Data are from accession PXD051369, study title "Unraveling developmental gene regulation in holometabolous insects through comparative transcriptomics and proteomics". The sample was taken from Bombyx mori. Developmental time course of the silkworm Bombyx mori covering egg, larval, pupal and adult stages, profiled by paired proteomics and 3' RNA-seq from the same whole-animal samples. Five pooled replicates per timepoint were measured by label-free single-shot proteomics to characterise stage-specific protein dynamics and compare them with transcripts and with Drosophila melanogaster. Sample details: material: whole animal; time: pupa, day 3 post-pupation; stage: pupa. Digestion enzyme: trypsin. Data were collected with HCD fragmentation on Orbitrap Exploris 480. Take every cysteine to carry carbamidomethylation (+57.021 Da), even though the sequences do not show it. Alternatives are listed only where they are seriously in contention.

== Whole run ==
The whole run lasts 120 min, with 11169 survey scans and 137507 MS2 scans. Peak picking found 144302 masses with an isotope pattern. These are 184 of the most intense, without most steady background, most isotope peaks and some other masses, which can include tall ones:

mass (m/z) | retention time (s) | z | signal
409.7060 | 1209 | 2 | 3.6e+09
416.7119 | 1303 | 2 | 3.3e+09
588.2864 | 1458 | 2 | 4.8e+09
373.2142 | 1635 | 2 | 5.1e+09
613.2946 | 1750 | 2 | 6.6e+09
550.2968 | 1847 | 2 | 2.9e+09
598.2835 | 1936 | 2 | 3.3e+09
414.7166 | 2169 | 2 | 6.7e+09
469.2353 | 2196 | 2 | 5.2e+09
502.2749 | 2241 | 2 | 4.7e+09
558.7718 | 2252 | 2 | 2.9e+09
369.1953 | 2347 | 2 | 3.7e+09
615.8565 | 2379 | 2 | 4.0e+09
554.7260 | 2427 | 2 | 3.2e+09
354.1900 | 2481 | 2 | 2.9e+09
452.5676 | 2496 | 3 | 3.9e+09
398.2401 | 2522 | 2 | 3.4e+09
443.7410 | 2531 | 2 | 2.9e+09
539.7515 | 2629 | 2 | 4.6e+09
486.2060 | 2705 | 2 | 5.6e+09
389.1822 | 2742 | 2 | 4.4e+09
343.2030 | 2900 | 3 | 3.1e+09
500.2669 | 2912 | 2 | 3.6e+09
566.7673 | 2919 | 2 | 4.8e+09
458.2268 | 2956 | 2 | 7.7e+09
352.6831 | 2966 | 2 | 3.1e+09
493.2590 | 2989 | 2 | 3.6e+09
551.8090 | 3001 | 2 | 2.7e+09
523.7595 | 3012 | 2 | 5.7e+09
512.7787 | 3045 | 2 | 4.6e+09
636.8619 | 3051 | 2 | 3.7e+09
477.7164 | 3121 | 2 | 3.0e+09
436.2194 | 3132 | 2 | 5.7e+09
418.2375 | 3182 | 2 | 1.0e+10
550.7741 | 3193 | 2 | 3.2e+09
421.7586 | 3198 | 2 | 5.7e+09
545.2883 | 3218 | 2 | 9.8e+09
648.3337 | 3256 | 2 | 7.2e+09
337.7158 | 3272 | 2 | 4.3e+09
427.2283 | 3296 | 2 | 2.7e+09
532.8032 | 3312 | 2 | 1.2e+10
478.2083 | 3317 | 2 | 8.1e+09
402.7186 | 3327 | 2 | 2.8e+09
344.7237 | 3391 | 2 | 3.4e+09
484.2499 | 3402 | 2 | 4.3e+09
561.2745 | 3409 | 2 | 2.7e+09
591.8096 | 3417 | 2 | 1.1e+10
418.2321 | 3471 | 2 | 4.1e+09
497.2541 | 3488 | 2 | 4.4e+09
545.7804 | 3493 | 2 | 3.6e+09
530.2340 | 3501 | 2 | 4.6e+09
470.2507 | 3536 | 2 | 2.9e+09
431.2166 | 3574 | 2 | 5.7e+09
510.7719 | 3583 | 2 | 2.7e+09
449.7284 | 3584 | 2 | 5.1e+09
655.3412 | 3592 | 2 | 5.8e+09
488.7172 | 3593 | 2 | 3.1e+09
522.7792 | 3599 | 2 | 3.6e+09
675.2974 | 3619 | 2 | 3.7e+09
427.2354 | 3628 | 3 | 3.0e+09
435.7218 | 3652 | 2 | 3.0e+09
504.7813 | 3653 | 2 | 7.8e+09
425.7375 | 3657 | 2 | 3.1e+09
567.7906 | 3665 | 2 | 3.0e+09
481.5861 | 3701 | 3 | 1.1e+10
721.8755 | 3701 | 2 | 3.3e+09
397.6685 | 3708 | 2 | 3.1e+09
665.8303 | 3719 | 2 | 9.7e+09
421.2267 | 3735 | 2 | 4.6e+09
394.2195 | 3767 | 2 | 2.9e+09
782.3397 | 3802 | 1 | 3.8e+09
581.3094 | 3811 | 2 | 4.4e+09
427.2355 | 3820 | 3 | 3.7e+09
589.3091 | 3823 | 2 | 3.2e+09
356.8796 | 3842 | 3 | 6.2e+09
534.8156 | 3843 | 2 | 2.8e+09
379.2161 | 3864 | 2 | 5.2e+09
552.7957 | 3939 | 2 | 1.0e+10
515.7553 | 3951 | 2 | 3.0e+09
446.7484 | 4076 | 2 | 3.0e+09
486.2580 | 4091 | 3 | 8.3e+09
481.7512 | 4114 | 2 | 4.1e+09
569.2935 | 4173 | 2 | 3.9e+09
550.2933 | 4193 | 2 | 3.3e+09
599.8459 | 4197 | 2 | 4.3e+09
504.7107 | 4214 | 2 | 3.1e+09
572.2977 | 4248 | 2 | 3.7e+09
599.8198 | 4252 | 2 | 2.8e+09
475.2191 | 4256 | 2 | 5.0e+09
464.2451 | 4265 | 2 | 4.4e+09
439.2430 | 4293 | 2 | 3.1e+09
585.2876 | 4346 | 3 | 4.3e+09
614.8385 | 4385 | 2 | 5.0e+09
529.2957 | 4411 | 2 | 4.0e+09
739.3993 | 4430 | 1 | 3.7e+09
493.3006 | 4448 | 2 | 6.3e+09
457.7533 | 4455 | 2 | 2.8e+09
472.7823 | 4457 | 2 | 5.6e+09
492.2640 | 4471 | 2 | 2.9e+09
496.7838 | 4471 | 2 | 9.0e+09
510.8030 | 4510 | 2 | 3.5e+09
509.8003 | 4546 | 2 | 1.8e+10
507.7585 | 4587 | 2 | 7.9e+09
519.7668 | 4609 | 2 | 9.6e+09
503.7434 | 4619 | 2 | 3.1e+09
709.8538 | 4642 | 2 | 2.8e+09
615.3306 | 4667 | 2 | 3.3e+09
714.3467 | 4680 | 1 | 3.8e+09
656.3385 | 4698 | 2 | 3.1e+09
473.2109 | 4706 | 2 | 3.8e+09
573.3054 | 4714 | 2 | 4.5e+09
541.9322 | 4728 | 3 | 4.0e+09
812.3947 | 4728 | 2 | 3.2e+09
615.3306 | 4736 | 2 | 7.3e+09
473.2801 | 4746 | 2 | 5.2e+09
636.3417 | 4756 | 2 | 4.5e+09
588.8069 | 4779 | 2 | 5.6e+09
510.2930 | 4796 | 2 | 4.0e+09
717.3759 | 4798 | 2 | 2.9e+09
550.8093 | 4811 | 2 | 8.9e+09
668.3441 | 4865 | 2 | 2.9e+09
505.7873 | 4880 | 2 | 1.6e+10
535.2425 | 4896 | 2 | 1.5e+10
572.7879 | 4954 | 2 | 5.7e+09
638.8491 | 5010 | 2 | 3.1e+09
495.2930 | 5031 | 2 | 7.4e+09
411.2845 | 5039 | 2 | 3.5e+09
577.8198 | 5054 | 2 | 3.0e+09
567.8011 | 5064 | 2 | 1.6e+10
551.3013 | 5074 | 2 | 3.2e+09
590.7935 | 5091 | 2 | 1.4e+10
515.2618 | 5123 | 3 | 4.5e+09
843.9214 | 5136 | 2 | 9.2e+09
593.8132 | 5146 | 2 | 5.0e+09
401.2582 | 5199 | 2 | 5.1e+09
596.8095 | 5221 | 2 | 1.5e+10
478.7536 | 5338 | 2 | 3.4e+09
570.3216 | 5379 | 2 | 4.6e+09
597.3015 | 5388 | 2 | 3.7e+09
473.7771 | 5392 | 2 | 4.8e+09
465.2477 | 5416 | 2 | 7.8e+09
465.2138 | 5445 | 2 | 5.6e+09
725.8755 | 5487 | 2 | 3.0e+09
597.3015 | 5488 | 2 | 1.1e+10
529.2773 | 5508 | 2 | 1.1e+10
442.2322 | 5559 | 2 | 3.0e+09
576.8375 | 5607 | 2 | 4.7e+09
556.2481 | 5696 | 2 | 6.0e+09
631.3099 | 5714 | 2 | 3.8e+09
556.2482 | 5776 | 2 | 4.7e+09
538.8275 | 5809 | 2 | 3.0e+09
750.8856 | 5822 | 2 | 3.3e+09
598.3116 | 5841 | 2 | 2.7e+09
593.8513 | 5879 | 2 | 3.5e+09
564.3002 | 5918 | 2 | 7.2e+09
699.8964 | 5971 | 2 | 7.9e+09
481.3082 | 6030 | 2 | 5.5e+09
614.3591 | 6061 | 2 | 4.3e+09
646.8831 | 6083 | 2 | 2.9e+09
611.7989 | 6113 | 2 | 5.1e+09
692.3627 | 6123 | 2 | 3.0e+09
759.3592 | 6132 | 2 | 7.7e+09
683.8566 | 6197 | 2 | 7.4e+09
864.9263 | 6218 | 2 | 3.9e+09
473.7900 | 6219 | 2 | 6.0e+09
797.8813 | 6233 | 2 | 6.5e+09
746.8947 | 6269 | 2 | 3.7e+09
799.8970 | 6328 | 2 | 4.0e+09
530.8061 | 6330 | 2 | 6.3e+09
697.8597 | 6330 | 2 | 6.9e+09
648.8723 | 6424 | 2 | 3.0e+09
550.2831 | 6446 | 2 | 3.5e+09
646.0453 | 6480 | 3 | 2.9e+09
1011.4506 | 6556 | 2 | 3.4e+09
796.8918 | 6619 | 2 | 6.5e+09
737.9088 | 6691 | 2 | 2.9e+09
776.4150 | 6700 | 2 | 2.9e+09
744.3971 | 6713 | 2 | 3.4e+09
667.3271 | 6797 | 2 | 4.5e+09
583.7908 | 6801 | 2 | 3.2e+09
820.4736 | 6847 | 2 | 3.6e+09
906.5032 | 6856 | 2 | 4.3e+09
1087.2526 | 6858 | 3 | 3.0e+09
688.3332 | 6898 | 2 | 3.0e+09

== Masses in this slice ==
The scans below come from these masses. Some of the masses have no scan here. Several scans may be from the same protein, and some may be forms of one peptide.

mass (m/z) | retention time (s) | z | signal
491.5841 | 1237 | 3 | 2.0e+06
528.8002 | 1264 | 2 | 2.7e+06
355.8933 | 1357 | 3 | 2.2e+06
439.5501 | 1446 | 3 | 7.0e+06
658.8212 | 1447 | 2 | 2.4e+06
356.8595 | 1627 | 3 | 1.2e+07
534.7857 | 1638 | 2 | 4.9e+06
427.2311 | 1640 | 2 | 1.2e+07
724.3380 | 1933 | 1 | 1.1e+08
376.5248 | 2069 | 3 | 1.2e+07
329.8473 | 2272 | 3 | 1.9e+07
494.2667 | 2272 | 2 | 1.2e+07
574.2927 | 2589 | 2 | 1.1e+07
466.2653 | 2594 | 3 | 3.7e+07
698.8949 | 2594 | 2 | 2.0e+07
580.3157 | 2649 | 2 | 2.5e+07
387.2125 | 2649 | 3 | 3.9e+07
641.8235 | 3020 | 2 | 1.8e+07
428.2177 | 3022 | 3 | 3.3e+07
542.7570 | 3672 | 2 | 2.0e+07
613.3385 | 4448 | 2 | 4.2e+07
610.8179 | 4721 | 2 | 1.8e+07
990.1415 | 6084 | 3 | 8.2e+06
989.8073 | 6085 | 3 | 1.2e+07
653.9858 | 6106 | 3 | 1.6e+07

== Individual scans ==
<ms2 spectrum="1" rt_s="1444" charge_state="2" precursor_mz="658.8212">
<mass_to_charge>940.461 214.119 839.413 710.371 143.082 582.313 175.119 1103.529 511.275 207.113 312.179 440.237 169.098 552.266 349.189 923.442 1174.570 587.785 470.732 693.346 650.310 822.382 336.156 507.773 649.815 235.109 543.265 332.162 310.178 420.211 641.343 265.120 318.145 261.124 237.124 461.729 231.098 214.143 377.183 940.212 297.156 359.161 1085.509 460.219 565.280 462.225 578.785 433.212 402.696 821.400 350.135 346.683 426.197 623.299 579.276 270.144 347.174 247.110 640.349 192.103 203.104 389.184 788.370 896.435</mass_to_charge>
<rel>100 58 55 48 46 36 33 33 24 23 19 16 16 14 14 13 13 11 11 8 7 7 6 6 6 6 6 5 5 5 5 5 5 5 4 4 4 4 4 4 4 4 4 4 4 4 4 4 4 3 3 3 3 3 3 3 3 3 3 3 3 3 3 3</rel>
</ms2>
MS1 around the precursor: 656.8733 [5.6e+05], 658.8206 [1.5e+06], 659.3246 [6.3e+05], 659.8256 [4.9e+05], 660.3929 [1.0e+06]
Proposed peptide: AAAYTEQAAQHR
ID confidence: 99%
Protein: Microtubule-actin cross-linking factor 1 (A0A8R2M5C6)
What each peak is:
143.082	b2
175.119	y1
203.104	int. TE-CO
207.113	int. AY-CO
214.119	b3
231.098	int. TE
235.109	int. AY
237.124	int. YT-CO
247.110	int. YT-H2O
265.120	int. YT
312.179	y2
318.145	int. AYT-H2O
336.156	int. AYT
347.174	y6-NH3^2
349.189	a4
377.183	b4
420.211	y7^2
440.237	y3
460.219	b5-H2O
461.729	y8-H2O^2
462.225	y8-NH3^2
470.732	y8^2
511.275	y4
543.265	y9-H2O^2
552.266	y9^2
565.280	y5-NH3
578.785	y10-H2O^2
579.276	y10-NH3^2
582.313	y5
587.785	y10^2
623.299	y11^2
649.815	p-H2O^2
650.310	p-NH3^2
693.346	y6-NH3
710.371	y6
821.400	y7-H2O
822.382	y7-NH3
839.413	y7
923.442	y8-NH3
940.461	y8
1085.509	y9-H2O
1103.529	y9
1174.570	y10

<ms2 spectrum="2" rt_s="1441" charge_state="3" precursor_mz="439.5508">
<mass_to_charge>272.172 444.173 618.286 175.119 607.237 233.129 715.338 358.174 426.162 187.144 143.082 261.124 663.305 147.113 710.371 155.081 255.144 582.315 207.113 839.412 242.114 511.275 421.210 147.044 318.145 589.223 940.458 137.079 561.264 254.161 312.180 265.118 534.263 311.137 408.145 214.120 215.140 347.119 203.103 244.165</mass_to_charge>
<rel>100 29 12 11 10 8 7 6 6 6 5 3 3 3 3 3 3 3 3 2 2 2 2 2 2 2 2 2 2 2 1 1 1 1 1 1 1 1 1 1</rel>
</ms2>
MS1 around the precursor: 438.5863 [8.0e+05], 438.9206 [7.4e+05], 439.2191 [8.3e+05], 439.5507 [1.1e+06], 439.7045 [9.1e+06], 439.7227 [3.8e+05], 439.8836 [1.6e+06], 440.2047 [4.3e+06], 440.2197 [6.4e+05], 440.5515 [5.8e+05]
Same neutral mass as scan 1, at another charge and at about the same time. The peaks in common include scan 1's b3, y1, y2, y4, y5, y6, y7 and y8.
Proposed peptide: AAAYTEQAAQHR
ID confidence: 90%
Protein: Microtubule-actin cross-linking factor 1 (A0A8R2M5C6)
What each peak is:
143.082	b2
175.119	y1
214.120	b3
312.180	y2
511.275	y4
582.315	y5
710.371	y6
839.412	y7
940.458	y8

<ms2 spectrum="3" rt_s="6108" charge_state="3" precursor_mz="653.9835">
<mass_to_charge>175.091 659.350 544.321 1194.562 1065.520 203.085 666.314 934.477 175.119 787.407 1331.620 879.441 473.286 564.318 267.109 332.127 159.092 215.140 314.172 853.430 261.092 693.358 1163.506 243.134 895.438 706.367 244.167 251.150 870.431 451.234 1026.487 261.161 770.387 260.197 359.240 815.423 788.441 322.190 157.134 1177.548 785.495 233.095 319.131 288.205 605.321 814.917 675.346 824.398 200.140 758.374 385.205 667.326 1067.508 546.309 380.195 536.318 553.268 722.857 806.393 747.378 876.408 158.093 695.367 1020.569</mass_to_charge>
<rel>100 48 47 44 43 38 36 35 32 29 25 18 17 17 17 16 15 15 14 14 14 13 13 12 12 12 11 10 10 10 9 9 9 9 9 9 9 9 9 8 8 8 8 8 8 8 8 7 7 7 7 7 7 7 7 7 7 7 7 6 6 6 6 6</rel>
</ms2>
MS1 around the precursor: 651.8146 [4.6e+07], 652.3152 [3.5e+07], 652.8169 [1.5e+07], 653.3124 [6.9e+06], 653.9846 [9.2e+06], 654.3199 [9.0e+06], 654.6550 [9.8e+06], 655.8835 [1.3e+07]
Proposed peptide: AMELALHEMFQDANALR
ID confidence: 99%
Protein: Microtubule-actin cross-linking factor 1 (A0A8R2M5C6)
What each peak is:
158.093	y1-NH3
175.091	a2
175.119	y1
203.085	b2
215.140	int. EL-CO
233.095	int. ME-CO
243.134	int. EL
251.150	int. LH
261.092	int. ME
267.109	int. HE
288.205	y2
314.172	int. ELA
322.190	int. ALH
332.127	b3
359.240	y3
380.195	int. LHE
385.205	y7-H2O^2
451.234	int. ALHE
473.286	y4
544.321	y5
659.350	y6
666.314	y11^2
722.857	y12^2
758.374	y13^2
770.387	y7-NH3
787.407	y7
814.917	y14^2
815.423	y14^2+i
870.431	y15-H2O^2
879.441	y15^2
895.438	b8
934.477	y8
1026.487	b9
1065.520	y9
1194.562	y10
1331.620	y11

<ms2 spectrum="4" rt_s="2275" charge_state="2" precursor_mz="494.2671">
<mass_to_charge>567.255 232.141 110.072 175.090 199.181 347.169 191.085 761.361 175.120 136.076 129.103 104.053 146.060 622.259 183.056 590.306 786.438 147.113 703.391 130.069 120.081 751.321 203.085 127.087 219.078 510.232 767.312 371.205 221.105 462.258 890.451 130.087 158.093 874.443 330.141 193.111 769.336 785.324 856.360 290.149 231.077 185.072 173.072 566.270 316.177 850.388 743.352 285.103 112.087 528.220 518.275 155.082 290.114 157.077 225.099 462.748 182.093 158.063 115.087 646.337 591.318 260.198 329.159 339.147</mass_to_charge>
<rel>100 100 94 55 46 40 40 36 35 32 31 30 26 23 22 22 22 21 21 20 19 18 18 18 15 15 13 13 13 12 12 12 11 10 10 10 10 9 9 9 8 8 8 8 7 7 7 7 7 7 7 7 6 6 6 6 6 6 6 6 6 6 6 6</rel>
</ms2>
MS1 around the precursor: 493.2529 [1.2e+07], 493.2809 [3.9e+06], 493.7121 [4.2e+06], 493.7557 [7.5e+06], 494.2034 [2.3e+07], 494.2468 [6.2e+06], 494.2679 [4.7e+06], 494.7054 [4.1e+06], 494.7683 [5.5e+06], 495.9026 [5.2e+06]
Proposed peptide: LIDQFHSK
ID confidence: 99%
Protein: Microtubule-actin cross-linking factor 1 (A0A8R2M5C6)
What each peak is:
110.072	immonium H
120.081	immonium F
129.103	y1-H2O
130.087	y1-NH3
147.113	y1
199.181	a2
371.205	y3
518.275	y4
528.220	int. DQFH
646.337	y5
743.352	y6-H2O
761.361	y6
874.443	y7

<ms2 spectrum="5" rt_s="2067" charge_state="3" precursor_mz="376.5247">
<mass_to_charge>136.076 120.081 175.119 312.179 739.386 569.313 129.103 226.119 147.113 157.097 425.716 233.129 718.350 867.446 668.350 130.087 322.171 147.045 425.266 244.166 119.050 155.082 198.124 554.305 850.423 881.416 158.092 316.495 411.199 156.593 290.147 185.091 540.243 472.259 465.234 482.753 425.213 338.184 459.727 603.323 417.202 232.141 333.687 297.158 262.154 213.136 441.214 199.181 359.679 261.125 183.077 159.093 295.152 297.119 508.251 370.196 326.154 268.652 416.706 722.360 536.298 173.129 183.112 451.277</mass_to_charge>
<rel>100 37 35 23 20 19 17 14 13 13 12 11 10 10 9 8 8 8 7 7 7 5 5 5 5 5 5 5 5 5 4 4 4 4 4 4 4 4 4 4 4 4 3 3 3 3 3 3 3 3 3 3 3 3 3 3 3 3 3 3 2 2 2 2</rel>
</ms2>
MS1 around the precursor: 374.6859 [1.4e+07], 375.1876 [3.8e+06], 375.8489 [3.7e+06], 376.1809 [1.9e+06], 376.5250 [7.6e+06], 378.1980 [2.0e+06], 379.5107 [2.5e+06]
Proposed peptide: YPQANELHR
ID confidence: 99%
Protein: Microtubule-actin cross-linking factor 1 (A0A8R2M5C6)
What each peak is:
136.076	immonium Y
156.593	y2^2
158.092	y1-NH3
175.119	y1
198.124	int. PQ-CO
213.136	y3^2
226.119	int. PQ
233.129	a2
261.125	b2
268.652	y4-H2O^2
295.152	y2-NH3
297.158	int. PQA
312.179	y2
322.171	y8^3
370.196	y6^2
411.199	int. PQAN
425.266	y3
425.716	y7-NH3^2
482.753	y8^2
536.298	y4-H2O
540.243	int. PQANE
554.305	y4
668.350	y5
722.360	y6-NH3
739.386	y6
850.423	y7-NH3
867.446	y7

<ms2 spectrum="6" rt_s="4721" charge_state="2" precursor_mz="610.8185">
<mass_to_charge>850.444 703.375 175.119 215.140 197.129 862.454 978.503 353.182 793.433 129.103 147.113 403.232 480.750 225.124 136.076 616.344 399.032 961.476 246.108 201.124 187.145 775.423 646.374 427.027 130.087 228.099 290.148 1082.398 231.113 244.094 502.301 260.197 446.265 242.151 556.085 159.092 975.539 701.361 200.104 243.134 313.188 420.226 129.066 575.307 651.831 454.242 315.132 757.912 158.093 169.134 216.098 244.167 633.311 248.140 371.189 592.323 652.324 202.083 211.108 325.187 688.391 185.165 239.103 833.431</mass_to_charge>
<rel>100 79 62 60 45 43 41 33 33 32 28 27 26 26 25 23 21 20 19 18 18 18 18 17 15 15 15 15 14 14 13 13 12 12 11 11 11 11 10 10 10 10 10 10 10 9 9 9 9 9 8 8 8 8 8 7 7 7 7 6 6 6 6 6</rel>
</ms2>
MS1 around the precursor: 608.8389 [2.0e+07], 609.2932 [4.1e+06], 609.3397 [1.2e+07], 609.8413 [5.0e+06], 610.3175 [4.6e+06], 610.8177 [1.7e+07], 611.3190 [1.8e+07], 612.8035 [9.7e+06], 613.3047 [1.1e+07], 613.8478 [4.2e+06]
Proposed peptide: ELQFSNVIDR
ID confidence: 99%
Protein: Microtubule-actin cross-linking factor 1 (A0A8R2M5C6)
What each peak is:
158.093	y1-NH3
175.119	y1
202.083	int. SN
215.140	a2
225.124	b2-H2O
242.151	int. LQ
243.134	b2
290.148	y2
353.182	b3-H2O
371.189	b3
403.232	y3
480.750	y8-H2O^2
502.301	y4
616.344	y5
703.375	y6
850.444	y7
961.476	y8-NH3
978.503	y8

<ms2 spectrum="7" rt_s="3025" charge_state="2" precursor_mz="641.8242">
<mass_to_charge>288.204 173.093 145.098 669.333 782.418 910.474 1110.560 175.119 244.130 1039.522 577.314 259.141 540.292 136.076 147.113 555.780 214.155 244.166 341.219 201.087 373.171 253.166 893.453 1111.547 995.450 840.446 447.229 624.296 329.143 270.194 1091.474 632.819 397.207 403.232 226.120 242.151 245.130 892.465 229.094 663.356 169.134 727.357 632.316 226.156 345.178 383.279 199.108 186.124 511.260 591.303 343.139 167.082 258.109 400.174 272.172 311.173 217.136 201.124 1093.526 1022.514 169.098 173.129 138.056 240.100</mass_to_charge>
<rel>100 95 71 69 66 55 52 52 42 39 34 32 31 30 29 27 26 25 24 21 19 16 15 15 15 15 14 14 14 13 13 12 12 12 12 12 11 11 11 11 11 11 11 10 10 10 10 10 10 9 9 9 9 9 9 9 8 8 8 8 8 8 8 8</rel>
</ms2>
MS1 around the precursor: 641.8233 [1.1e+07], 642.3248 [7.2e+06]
Proposed peptide: TAAEQIEHDLR
ID confidence: 99%
Protein: Microtubule-actin cross-linking factor 1 (A0A8R2M5C6)
What each peak is:
145.098	a2
173.093	b2
175.119	y1
201.087	int. AE
214.155	int. QI-CO
226.120	b3-H2O
240.100	int. EQ-H2O
242.151	int. QI
244.130	b3
258.109	int. EQ
270.194	y2-H2O
288.204	y2
345.178	a4
373.171	b4
403.232	y3
447.229	y7-NH3^2
511.260	y8-H2O^2
540.292	y4
555.780	y9^2
591.303	y10^2
632.819	p-H2O^2
669.333	y5
782.418	y6
892.465	y7-H2O
893.453	y7-NH3
910.474	y7
995.450	b9
1039.522	y8
1093.526	y9-NH3
1110.560	y9

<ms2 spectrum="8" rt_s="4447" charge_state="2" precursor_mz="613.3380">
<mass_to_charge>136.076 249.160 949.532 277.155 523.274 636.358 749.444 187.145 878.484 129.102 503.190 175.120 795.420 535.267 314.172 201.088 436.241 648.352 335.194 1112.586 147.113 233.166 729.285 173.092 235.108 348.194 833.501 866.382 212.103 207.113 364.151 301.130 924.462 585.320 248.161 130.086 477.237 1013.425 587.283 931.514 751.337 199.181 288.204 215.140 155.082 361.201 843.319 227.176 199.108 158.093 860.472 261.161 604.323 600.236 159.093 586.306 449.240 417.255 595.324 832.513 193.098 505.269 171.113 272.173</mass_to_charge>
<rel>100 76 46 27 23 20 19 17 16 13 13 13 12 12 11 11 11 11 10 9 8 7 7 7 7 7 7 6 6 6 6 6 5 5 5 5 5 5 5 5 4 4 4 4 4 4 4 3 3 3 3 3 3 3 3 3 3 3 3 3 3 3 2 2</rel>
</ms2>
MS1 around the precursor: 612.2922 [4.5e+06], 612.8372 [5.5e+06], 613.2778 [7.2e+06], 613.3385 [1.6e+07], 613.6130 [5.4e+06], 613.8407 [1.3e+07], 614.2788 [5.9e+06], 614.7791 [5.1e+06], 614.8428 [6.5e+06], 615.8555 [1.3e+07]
Proposed peptide: LYAELLSTSTK
ID confidence: 99%
Protein: Microtubule-actin cross-linking factor 1 (A0A8R2M5C6)
What each peak is:
129.102	y1-H2O
130.086	y1-NH3
136.076	immonium Y
147.113	y1
173.092	int. AE-CO
199.181	int. LL-CO
201.088	int. AE
207.113	int. YA-CO
227.176	int. LL
235.108	int. YA
248.161	y2
249.160	a2
277.155	b2
314.172	int. AEL
335.194	y3
348.194	b3
364.151	int. YAE
436.241	y4
449.240	a4
477.237	b4
505.269	y5-H2O
523.274	y5
636.358	y6
749.444	y7
860.472	y8-H2O
878.484	y8
931.514	y9-H2O
1112.586	y10

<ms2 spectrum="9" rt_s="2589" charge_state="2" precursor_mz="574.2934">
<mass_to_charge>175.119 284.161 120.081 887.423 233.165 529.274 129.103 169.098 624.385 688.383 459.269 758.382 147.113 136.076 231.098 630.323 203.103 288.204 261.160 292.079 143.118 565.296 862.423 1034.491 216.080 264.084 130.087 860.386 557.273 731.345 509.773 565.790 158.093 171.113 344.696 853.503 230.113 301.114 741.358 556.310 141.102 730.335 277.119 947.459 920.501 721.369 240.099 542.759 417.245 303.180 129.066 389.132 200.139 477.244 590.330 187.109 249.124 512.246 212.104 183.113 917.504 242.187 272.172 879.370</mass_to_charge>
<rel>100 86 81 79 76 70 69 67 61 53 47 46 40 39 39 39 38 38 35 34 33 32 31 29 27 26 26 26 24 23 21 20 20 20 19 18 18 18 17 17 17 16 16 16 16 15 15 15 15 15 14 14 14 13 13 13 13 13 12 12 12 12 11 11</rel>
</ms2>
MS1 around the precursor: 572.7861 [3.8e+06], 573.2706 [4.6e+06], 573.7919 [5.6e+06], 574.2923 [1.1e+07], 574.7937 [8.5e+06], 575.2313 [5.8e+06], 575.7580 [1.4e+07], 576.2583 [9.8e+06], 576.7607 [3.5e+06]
Proposed peptide: IFEQTPEGAR
ID confidence: 90%
What each peak is:
120.081	immonium F
158.093	y1-NH3
175.119	y1
233.165	a2
261.160	b2
303.180	y3
512.246	y5-NH3
529.274	y5
630.323	y6
741.358	y7-NH3
758.382	y7
887.423	y8
1034.491	y9

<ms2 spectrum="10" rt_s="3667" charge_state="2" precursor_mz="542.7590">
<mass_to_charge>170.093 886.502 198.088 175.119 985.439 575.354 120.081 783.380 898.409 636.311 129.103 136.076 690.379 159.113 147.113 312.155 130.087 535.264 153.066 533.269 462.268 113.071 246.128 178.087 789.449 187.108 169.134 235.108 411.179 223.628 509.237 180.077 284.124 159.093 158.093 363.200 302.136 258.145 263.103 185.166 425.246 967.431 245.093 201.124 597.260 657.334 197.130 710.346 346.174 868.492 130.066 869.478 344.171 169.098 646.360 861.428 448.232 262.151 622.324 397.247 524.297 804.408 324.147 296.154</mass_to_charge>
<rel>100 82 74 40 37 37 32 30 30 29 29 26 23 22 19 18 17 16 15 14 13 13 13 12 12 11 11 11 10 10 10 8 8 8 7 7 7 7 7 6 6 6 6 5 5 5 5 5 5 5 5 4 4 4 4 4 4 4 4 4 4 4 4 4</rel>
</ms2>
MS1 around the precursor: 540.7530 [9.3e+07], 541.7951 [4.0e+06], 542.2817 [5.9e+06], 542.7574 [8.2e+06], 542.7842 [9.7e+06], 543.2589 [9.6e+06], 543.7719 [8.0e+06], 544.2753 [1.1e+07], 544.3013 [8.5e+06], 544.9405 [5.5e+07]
Proposed peptide: VSDFTSSWR
ID confidence: 99%
Protein: Microtubule-actin cross-linking factor 1 (A0A8R2M5C6)
What each peak is:
120.081	immonium F
158.093	y1-NH3
159.093	immonium W
159.113	a2
169.098	b2-H2O
175.119	y1
187.108	b2
284.124	b3-H2O
302.136	b3
344.171	y2-NH3
448.232	y3
535.264	y4
636.311	y5
783.380	y6
898.409	y7
967.431	y8-H2O
985.439	y8

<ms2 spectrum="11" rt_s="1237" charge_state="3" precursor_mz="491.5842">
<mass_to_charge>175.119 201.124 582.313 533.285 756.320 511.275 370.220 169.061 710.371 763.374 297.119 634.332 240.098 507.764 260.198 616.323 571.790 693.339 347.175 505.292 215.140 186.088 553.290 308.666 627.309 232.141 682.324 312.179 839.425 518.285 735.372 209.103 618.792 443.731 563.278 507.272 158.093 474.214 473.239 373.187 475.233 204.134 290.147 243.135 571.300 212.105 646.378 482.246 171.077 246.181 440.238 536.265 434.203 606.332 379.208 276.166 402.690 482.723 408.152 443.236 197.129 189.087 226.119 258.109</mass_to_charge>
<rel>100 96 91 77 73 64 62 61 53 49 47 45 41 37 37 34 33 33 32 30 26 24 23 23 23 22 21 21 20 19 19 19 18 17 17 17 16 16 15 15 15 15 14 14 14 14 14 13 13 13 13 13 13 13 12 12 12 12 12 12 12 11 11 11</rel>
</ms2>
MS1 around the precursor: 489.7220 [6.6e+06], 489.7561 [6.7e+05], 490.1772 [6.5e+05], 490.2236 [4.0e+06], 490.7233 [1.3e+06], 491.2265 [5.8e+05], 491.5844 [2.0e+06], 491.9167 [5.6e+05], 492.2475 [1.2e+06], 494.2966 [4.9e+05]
Relative to scan 2, the neutral mass is about 156.10 Da heavier. Recurring here: that scan's y1, y2, y4, y5 and y6. Shifted by that mass: that scan's b3 to 370.220 (b4 here).
Proposed peptide: RAAAYTEQAAQHR
ID confidence: 99%
Protein: Microtubule-actin cross-linking factor 1 (A0A8R2M5C6)
What each peak is:
158.093	y1-NH3
175.119	y1
240.098	int. EQ-H2O
258.109	int. EQ
308.666	b6-H2O^2
312.179	y2
347.175	y6-NH3^2
370.220	b4
373.187	b7-H2O^2
440.238	y3
505.292	a5
511.275	y4
533.285	b5
582.313	y5
616.323	b6-H2O
634.332	b6
693.339	y6-NH3
710.371	y6
763.374	b7

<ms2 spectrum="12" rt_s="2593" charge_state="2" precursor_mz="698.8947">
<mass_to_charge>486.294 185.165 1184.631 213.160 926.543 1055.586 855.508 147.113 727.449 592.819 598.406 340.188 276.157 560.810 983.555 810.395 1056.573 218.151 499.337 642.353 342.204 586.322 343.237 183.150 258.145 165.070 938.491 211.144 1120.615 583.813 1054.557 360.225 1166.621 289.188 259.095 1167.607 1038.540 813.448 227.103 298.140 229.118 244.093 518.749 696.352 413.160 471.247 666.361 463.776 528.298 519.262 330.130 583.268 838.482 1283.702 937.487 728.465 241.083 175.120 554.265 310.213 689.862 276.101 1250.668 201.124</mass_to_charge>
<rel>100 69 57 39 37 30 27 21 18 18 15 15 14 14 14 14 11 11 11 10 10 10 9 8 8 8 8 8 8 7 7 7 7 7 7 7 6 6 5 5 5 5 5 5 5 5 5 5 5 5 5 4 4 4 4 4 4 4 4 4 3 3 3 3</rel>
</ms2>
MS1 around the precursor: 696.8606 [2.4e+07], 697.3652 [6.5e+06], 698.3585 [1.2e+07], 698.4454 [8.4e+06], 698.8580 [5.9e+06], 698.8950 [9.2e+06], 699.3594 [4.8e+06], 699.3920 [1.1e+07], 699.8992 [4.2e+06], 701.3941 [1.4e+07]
Proposed peptide: LVEEAQEVRPVK
ID confidence: 99%
Protein: Microtubule-actin cross-linking factor 1 (A0A8R2M5C6)
What each peak is:
147.113	y1
185.165	a2
201.124	int. VE-CO
213.160	b2
229.118	int. VE
241.083	int. EE-H2O
259.095	int. EE
330.130	int. EEA
342.204	b3
343.237	y3
463.776	y8^2
471.247	b4
499.337	y4
528.298	y9^2
583.813	y10-H2O^2
592.819	y10^2
598.406	y5
642.353	y11^2
727.449	y6
838.482	y7-NH3
855.508	y7
926.543	y8
1054.557	b9
1055.586	y9
1166.621	y10-H2O
1167.607	y10-NH3
1184.631	y10
1250.668	b11
1283.702	y11
Looks chimeric with: M(ox)QHGLINPEAAAK [z=2] - y2 218.151, b2 276.101, y3 289.188, y4 360.225, b3 413.160, b5 583.268, y6 586.322, b6 696.352, b7 810.395, y8 813.448, y10 983.555, y11 1120.615

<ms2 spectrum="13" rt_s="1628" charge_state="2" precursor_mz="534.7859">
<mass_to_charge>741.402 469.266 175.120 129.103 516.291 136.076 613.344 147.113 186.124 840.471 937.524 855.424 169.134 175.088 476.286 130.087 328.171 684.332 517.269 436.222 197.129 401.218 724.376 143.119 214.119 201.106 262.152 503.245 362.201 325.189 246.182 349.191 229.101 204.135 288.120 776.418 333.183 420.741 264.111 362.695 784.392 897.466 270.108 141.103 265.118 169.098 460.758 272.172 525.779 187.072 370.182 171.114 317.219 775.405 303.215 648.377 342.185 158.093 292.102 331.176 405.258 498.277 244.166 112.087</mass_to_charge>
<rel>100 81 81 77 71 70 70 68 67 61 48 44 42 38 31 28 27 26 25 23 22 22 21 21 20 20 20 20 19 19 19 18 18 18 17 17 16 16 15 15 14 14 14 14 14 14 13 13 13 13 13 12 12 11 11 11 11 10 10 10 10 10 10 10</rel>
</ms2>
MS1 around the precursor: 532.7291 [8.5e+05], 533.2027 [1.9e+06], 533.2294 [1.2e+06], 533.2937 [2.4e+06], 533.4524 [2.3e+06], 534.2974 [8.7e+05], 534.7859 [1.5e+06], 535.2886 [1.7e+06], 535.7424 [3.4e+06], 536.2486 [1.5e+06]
Proposed peptide: MPVQHTTVR
ID confidence: 99%
Protein: Microtubule-actin cross-linking factor 1 (A0A8R2M5C6)
What each peak is:
112.087	immonium R-NH3
158.093	y1-NH3
175.120	y1
201.106	a2
229.101	b2
325.189	int. PVQ
328.171	b3
362.201	y6-H2O^2
362.695	y6-NH3^2
420.741	y7^2
469.266	y8^2
476.286	y4
525.779	p-H2O^2
613.344	y5
724.376	y6-NH3
741.402	y6
840.471	y7
937.524	y8

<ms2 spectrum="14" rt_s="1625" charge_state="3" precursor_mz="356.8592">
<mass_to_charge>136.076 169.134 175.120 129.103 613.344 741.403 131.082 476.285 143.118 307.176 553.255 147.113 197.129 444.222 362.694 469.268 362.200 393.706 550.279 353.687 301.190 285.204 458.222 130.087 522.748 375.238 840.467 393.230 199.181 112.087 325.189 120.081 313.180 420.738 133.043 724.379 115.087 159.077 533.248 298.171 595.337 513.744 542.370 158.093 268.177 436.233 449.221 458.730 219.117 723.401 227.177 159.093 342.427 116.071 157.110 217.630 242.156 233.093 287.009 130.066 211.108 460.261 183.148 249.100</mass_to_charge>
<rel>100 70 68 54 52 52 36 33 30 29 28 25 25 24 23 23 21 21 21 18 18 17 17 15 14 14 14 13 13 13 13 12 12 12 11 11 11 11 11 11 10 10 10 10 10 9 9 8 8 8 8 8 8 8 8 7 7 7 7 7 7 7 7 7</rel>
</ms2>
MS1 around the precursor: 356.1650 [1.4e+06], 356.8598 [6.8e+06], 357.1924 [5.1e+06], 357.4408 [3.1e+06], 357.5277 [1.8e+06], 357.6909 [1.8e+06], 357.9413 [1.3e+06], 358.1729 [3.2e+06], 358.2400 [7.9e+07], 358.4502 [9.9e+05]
Same neutral mass as scan 13, in a different charge state and at about the same time. The peaks in common include that scan's y1, y4, y5, y6, y7, y7^2 and y8^2.
Proposed peptide: MPVQHTTVR
ID confidence: 99%
Protein: Microtubule-actin cross-linking factor 1 (A0A8R2M5C6)
What each peak is:
112.087	immonium R-NH3
157.110	y1-H2O
158.093	y1-NH3
175.120	y1
298.171	y5-H2O^2
307.176	y5^2
313.180	y8^3
325.189	int. PVQ
362.200	y6-H2O^2
362.694	y6-NH3^2
375.238	y3
420.738	y7^2
460.261	y8-H2O^2
469.268	y8^2
476.285	y4
595.337	y5-H2O
613.344	y5
724.379	y6-NH3
741.403	y6
840.467	y7

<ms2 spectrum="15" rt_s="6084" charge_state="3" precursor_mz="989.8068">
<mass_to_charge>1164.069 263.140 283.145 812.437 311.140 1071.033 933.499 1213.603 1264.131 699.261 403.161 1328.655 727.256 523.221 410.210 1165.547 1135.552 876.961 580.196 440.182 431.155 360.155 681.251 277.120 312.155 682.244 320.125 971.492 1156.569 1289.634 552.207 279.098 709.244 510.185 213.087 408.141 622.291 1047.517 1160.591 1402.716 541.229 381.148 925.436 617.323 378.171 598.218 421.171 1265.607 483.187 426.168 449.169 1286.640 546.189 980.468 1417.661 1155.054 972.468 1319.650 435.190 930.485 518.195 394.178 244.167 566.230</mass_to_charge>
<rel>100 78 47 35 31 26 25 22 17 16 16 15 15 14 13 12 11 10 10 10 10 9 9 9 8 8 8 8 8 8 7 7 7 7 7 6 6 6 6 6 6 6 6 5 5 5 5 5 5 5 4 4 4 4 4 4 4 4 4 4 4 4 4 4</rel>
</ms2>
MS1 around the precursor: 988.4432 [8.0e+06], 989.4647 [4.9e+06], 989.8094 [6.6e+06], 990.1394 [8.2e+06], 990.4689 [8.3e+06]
Proposed peptide: YFETVGECDIEPTLRPEALEQGWAR as its M+1 isotope
ID confidence: 99%
Protein: Microtubule-actin cross-linking factor 1 (A0A8R2M5C6)
What each peak is:
277.120	int. FE
283.145	a2
311.140	b2
360.155	int. FET-H2O
378.171	int. FET
440.182	b3
518.195	int. ECDI
523.221	b4-H2O
541.229	b4
617.323	y5
622.291	b5-H2O
812.437	y14^2
876.961	y15^2
930.485	y8
933.499	y16^2
1071.033	y18^2
1135.552	y19^2
1155.054	y20-H2O^2
1156.569	y10
1164.069	y20^2
1213.603	y21^2
1264.131	y22^2
1319.650	y23-H2O^2
1328.655	y23^2

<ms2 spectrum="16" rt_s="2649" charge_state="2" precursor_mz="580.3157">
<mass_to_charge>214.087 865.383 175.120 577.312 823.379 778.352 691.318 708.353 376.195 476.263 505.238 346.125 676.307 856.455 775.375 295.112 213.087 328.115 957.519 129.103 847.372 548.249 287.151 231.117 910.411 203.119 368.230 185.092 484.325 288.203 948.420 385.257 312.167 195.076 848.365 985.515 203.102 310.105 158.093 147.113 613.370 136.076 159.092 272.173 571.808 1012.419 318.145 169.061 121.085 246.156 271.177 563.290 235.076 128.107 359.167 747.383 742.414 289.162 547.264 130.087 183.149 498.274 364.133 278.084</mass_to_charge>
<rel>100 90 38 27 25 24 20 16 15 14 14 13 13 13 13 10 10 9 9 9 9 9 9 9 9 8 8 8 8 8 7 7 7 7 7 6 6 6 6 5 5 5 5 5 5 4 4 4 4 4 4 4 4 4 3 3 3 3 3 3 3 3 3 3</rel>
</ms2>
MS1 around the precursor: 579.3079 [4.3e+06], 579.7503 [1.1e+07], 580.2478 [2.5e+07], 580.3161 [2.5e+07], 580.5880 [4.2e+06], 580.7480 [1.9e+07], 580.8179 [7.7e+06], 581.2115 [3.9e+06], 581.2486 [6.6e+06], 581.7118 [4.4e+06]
Proposed peptide: FRNEEVPLR
ID confidence: 99%
Protein: Microtubule-actin cross-linking factor 1 (A0A8R2M5C6)
What each peak is:
158.093	y1-NH3
175.120	y1
271.177	y2-NH3
287.151	b2-NH3
288.203	y2
368.230	y3-NH3
385.257	y3
484.325	y4
547.264	b4
571.808	p-NH3^2
613.370	y5
676.307	b5
742.414	y6
747.383	a6
775.375	b6
856.455	y7
957.519	a8
985.515	b8

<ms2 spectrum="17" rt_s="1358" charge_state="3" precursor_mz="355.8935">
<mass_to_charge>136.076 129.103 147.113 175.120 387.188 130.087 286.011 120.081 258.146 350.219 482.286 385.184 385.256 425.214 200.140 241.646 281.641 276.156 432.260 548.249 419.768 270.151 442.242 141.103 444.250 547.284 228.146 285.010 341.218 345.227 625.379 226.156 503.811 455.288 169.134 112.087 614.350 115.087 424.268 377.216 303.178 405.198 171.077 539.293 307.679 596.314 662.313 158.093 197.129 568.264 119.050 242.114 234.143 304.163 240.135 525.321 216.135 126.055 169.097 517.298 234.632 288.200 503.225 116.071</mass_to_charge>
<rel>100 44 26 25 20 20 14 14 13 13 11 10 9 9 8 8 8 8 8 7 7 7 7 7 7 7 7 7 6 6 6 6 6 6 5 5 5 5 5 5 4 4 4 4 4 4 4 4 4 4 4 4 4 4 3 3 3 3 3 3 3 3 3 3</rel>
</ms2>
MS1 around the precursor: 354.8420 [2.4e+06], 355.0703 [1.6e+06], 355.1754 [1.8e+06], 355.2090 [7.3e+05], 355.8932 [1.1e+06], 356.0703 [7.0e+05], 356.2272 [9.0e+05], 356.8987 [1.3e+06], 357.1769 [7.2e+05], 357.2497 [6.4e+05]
Proposed peptide: RAPVTRPIR
ID confidence: 99%
Protein: Microtubule-actin cross-linking factor 1 (A0A8R2M5C6)
What each peak is:
112.087	immonium R-NH3
158.093	y1-NH3
175.120	y1
228.146	b2
288.200	y2
341.218	b6^2
350.219	p-NH3^3
385.256	y3
419.768	y7^2
424.268	b4
455.288	y8^2
525.321	b5
625.379	y5-NH3

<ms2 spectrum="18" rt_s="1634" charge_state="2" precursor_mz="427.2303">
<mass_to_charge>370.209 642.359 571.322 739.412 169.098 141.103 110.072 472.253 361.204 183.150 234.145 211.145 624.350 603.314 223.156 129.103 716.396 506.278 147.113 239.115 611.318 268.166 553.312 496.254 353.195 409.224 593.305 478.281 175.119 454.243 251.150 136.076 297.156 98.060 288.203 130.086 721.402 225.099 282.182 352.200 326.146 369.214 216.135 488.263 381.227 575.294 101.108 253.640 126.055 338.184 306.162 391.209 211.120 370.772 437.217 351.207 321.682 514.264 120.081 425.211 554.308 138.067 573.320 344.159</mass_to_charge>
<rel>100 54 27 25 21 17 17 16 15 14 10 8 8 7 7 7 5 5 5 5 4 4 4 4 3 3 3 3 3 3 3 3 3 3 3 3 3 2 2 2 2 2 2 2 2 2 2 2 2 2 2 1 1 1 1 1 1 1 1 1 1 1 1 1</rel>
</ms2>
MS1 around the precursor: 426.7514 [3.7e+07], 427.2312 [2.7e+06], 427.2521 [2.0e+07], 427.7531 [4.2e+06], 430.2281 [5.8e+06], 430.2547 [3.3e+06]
Proposed peptide: HIEGELR
ID confidence: 90%
Protein: Microtubule-actin cross-linking factor 1 (A0A8R2M5C6)
What each peak is:
110.072	immonium H
175.119	y1
223.156	a2
251.150	b2
288.203	y2
352.200	a3
409.224	a4
437.217	b4
603.314	y5
716.396	y6

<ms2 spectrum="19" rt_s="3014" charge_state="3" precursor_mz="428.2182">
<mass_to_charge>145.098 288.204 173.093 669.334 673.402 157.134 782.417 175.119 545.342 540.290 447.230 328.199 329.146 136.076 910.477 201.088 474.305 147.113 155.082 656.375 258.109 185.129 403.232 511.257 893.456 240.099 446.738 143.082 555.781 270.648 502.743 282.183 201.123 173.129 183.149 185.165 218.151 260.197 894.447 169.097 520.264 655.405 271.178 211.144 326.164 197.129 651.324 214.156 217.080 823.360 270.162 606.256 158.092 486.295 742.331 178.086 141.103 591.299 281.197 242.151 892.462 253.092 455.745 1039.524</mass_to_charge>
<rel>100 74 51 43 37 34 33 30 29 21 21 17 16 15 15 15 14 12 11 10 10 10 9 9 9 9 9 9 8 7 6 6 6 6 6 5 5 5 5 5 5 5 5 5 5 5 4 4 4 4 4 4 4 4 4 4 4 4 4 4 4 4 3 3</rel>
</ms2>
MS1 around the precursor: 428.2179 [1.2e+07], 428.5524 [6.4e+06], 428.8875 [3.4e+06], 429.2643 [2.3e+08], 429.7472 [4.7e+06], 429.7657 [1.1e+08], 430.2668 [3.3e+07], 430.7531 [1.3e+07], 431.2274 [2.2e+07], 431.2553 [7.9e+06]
The same neutral mass as scan 7, in a different charge state and at about the same time. Recurring here: scan 7's y3, y4, y5, y6, y7, y8, y9^2 and y10^2.
Proposed peptide: TAAEQIEHDLR
ID confidence: 99%
Protein: Microtubule-actin cross-linking factor 1 (A0A8R2M5C6)
What each peak is:
143.082	int. AA
145.098	a2
155.082	b2-H2O
158.092	y1-NH3
173.093	b2
175.119	y1
201.088	int. AE
214.156	int. QI-CO
240.099	int. EQ-H2O
242.151	int. QI
253.092	int. HD
258.109	int. EQ
270.648	y4^2
271.178	y2-NH3
288.204	y2
326.164	y5-H2O^2
329.146	int. AEQ
403.232	y3
446.738	y7-H2O^2
447.230	y7-NH3^2
455.745	y7^2
511.257	y8-H2O^2
520.264	y8^2
540.290	y4
555.781	y9^2
591.299	y10^2
651.324	y5-H2O
669.334	y5
782.417	y6
892.462	y7-H2O
893.456	y7-NH3
910.477	y7
1039.524	y8

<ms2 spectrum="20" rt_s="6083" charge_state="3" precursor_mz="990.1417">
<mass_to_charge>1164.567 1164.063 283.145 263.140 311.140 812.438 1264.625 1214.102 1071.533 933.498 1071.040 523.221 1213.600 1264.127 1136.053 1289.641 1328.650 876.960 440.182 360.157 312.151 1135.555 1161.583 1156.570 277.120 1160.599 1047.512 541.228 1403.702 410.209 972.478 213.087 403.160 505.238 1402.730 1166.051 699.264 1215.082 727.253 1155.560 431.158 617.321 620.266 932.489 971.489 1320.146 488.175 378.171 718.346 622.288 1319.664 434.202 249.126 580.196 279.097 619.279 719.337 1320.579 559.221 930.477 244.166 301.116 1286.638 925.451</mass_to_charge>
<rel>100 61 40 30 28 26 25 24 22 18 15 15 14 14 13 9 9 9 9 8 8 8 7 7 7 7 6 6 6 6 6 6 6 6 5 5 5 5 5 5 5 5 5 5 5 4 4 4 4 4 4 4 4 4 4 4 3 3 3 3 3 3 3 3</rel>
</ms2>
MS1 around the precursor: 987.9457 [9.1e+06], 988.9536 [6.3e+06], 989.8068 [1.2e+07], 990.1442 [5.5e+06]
Proposed peptide: YFETVGECDIEPTLRPEALEQGWAR as its M+2 isotope
ID confidence: 99%
Protein: Microtubule-actin cross-linking factor 1 (A0A8R2M5C6)
What each peak is:
249.126	int. FE-CO
277.120	int. FE
283.145	a2
311.140	b2
360.157	int. FET-H2O
378.171	int. FET
440.182	b3
523.221	b4-H2O
541.228	b4
617.321	y5
622.288	b5-H2O
812.438	y14^2
876.960	y15^2
930.477	y8
933.498	y16^2
1071.040	y18^2
1071.533	y18^2+i
1135.555	y19^2
1136.053	y19^2+i
1155.560	y20-NH3^2
1156.570	y10
1164.063	y20^2
1164.567	y20^2+i
1213.600	y21^2
1214.102	y21^2+i
1264.127	y22^2
1264.625	y22^2+i
1319.664	y23-H2O^2
1320.146	y23-NH3^2
1328.650	y23^2

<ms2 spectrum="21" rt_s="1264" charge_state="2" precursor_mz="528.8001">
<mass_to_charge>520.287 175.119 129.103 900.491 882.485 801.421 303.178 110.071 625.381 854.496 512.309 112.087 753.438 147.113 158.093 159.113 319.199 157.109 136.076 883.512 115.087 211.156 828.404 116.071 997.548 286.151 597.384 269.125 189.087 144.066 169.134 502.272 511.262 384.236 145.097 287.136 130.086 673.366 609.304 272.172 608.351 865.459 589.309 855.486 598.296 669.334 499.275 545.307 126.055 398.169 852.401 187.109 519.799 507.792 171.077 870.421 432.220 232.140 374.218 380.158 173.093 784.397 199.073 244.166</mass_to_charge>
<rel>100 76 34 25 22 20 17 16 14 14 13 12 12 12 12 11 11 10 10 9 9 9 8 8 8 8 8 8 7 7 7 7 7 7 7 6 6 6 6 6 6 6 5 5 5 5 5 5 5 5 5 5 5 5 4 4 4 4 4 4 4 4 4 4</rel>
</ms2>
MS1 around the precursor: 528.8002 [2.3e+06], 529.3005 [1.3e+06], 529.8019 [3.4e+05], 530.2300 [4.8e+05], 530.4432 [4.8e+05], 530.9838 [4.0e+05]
Proposed peptide: RVQQLQER
ID confidence: 99%
Protein: Microtubule-actin cross-linking factor 1 (A0A8R2M5C6)
What each peak is:
112.087	immonium R-NH3
157.109	y1-H2O
158.093	y1-NH3
175.119	y1
286.151	y2-H2O
287.136	y2-NH3
384.236	b3
432.220	y3
519.799	p-H2O^2
520.287	p-NH3^2
545.307	y4
597.384	a5
608.351	b5-NH3
625.381	b5
673.366	y5
753.438	b6
784.397	y6-NH3
801.421	y6
865.459	b7-NH3
882.485	b7
900.491	y7

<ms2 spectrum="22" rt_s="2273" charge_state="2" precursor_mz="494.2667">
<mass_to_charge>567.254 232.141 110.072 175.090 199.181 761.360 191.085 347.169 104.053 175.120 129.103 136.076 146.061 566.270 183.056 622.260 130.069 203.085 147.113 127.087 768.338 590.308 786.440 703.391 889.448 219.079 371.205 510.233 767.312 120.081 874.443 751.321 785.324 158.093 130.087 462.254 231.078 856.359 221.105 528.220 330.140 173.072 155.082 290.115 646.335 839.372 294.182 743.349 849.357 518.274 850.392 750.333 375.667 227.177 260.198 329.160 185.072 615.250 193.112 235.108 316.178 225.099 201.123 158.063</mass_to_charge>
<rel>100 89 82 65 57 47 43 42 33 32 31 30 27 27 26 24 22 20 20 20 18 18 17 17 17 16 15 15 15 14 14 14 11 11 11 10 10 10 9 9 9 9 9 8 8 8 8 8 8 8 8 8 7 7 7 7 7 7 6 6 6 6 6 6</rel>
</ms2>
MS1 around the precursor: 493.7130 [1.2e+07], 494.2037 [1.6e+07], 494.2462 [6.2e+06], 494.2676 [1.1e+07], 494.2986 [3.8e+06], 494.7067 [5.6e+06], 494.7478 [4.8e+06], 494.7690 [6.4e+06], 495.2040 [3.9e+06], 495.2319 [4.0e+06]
The same precursor as scan 4 and at about the same time. Shared peaks include that scan's y1, y3, y4, y5, y6 and y7.
Proposed peptide: LIDQFHSK
ID confidence: 99%
Protein: Microtubule-actin cross-linking factor 1 (A0A8R2M5C6)
What each peak is:
110.072	immonium H
120.081	immonium F
129.103	y1-H2O
130.087	y1-NH3
147.113	y1
199.181	a2
227.177	b2
371.205	y3
518.274	y4
528.220	int. DQFH
646.335	y5
743.349	y6-H2O
761.360	y6
874.443	y7

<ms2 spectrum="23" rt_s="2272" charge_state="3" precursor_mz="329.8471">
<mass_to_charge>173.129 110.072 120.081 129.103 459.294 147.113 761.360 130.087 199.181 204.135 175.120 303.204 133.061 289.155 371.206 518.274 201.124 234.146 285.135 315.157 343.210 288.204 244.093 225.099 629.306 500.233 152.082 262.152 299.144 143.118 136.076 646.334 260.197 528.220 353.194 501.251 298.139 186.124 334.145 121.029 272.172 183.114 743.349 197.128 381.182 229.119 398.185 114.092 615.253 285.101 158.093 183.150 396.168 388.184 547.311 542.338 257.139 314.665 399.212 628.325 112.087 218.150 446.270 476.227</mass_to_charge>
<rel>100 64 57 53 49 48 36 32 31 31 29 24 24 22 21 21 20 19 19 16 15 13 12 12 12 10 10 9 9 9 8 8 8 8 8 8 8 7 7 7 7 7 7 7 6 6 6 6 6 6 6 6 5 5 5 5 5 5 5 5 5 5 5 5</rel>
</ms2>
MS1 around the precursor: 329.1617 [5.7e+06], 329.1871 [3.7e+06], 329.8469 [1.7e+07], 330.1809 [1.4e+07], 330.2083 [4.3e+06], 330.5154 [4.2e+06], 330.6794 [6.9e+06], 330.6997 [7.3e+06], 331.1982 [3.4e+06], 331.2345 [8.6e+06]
Same neutral mass as scan 4, in a different charge state and at about the same time. The peaks in common include scan 4's y1, y3, y4, y5 and y6.
Proposed peptide: LIDQFHSK
ID confidence: 99%
Protein: Microtubule-actin cross-linking factor 1 (A0A8R2M5C6)
What each peak is:
110.072	immonium H
120.081	immonium F
129.103	y1-H2O
130.087	y1-NH3
147.113	y1
199.181	a2
234.146	y2
314.665	y5-H2O^2
315.157	y5-NH3^2
353.194	y3-H2O
371.206	y3
381.182	y6^2
501.251	y4-NH3
518.274	y4
528.220	int. DQFH
628.325	y5-H2O
629.306	y5-NH3
646.334	y5
743.349	y6-H2O
761.360	y6

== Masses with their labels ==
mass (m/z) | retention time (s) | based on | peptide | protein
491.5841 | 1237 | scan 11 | RAAAYTEQAAQHR | Microtubule-actin cross-linking factor 1 (A0A8R2M5C6)
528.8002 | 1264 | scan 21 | RVQQLQER | Microtubule-actin cross-linking factor 1 (A0A8R2M5C6)
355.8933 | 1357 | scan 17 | RAPVTRPIR | Microtubule-actin cross-linking factor 1 (A0A8R2M5C6)
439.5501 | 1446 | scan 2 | AAAYTEQAAQHR | Microtubule-actin cross-linking factor 1 (A0A8R2M5C6)
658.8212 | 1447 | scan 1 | AAAYTEQAAQHR | Microtubule-actin cross-linking factor 1 (A0A8R2M5C6)
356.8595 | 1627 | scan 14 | MPVQHTTVR | Microtubule-actin cross-linking factor 1 (A0A8R2M5C6)
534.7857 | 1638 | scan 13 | MPVQHTTVR | Microtubule-actin cross-linking factor 1 (A0A8R2M5C6)
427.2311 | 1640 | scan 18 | HIEGELR | Microtubule-actin cross-linking factor 1 (A0A8R2M5C6)
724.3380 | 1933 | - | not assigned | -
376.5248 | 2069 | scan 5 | YPQANELHR | Microtubule-actin cross-linking factor 1 (A0A8R2M5C6)
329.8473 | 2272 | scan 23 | LIDQFHSK | Microtubule-actin cross-linking factor 1 (A0A8R2M5C6)
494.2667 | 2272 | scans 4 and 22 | LIDQFHSK | Microtubule-actin cross-linking factor 1 (A0A8R2M5C6)
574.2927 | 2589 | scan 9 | IFEQTPEGAR | -
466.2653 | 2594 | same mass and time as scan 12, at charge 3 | LVEEAQEVRPVK | Microtubule-actin cross-linking factor 1 (A0A8R2M5C6)
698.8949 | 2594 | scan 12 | LVEEAQEVRPVK | Microtubule-actin cross-linking factor 1 (A0A8R2M5C6)
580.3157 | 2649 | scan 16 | FRNEEVPLR | Microtubule-actin cross-linking factor 1 (A0A8R2M5C6)
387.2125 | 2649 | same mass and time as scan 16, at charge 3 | FRNEEVPLR | Microtubule-actin cross-linking factor 1 (A0A8R2M5C6)
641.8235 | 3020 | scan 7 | TAAEQIEHDLR | Microtubule-actin cross-linking factor 1 (A0A8R2M5C6)
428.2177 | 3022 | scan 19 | TAAEQIEHDLR | Microtubule-actin cross-linking factor 1 (A0A8R2M5C6)
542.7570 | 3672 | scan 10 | VSDFTSSWR | Microtubule-actin cross-linking factor 1 (A0A8R2M5C6)
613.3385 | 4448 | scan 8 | LYAELLSTSTK | Microtubule-actin cross-linking factor 1 (A0A8R2M5C6)
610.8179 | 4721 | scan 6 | ELQFSNVIDR | Microtubule-actin cross-linking factor 1 (A0A8R2M5C6)
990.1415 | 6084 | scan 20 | YFETVGECDIEPTLRPEALEQGWAR as its M+2 isotope | Microtubule-actin cross-linking factor 1 (A0A8R2M5C6)
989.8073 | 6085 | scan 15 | YFETVGECDIEPTLRPEALEQGWAR as its M+1 isotope | Microtubule-actin cross-linking factor 1 (A0A8R2M5C6)
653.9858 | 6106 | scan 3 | AMELALHEMFQDANALR | Microtubule-actin cross-linking factor 1 (A0A8R2M5C6)

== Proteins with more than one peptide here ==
- Scans 1, 2, 3, 4, 5, 6, 7, 8, 10, 11, 12, 13, 14, 15, 16, 17, 18, 19, 20, 21, 22 and 23: 16 peptides of Microtubule-actin cross-linking factor 1 (A0A8R2M5C6). These scans cover residues 243-251, 342-354, 386-394, 411-435, 481-487, 500-527, 531-547, 568-576, 636-643, 672-682, 749-758, 863-874 and 877-885 of its 9504 residues.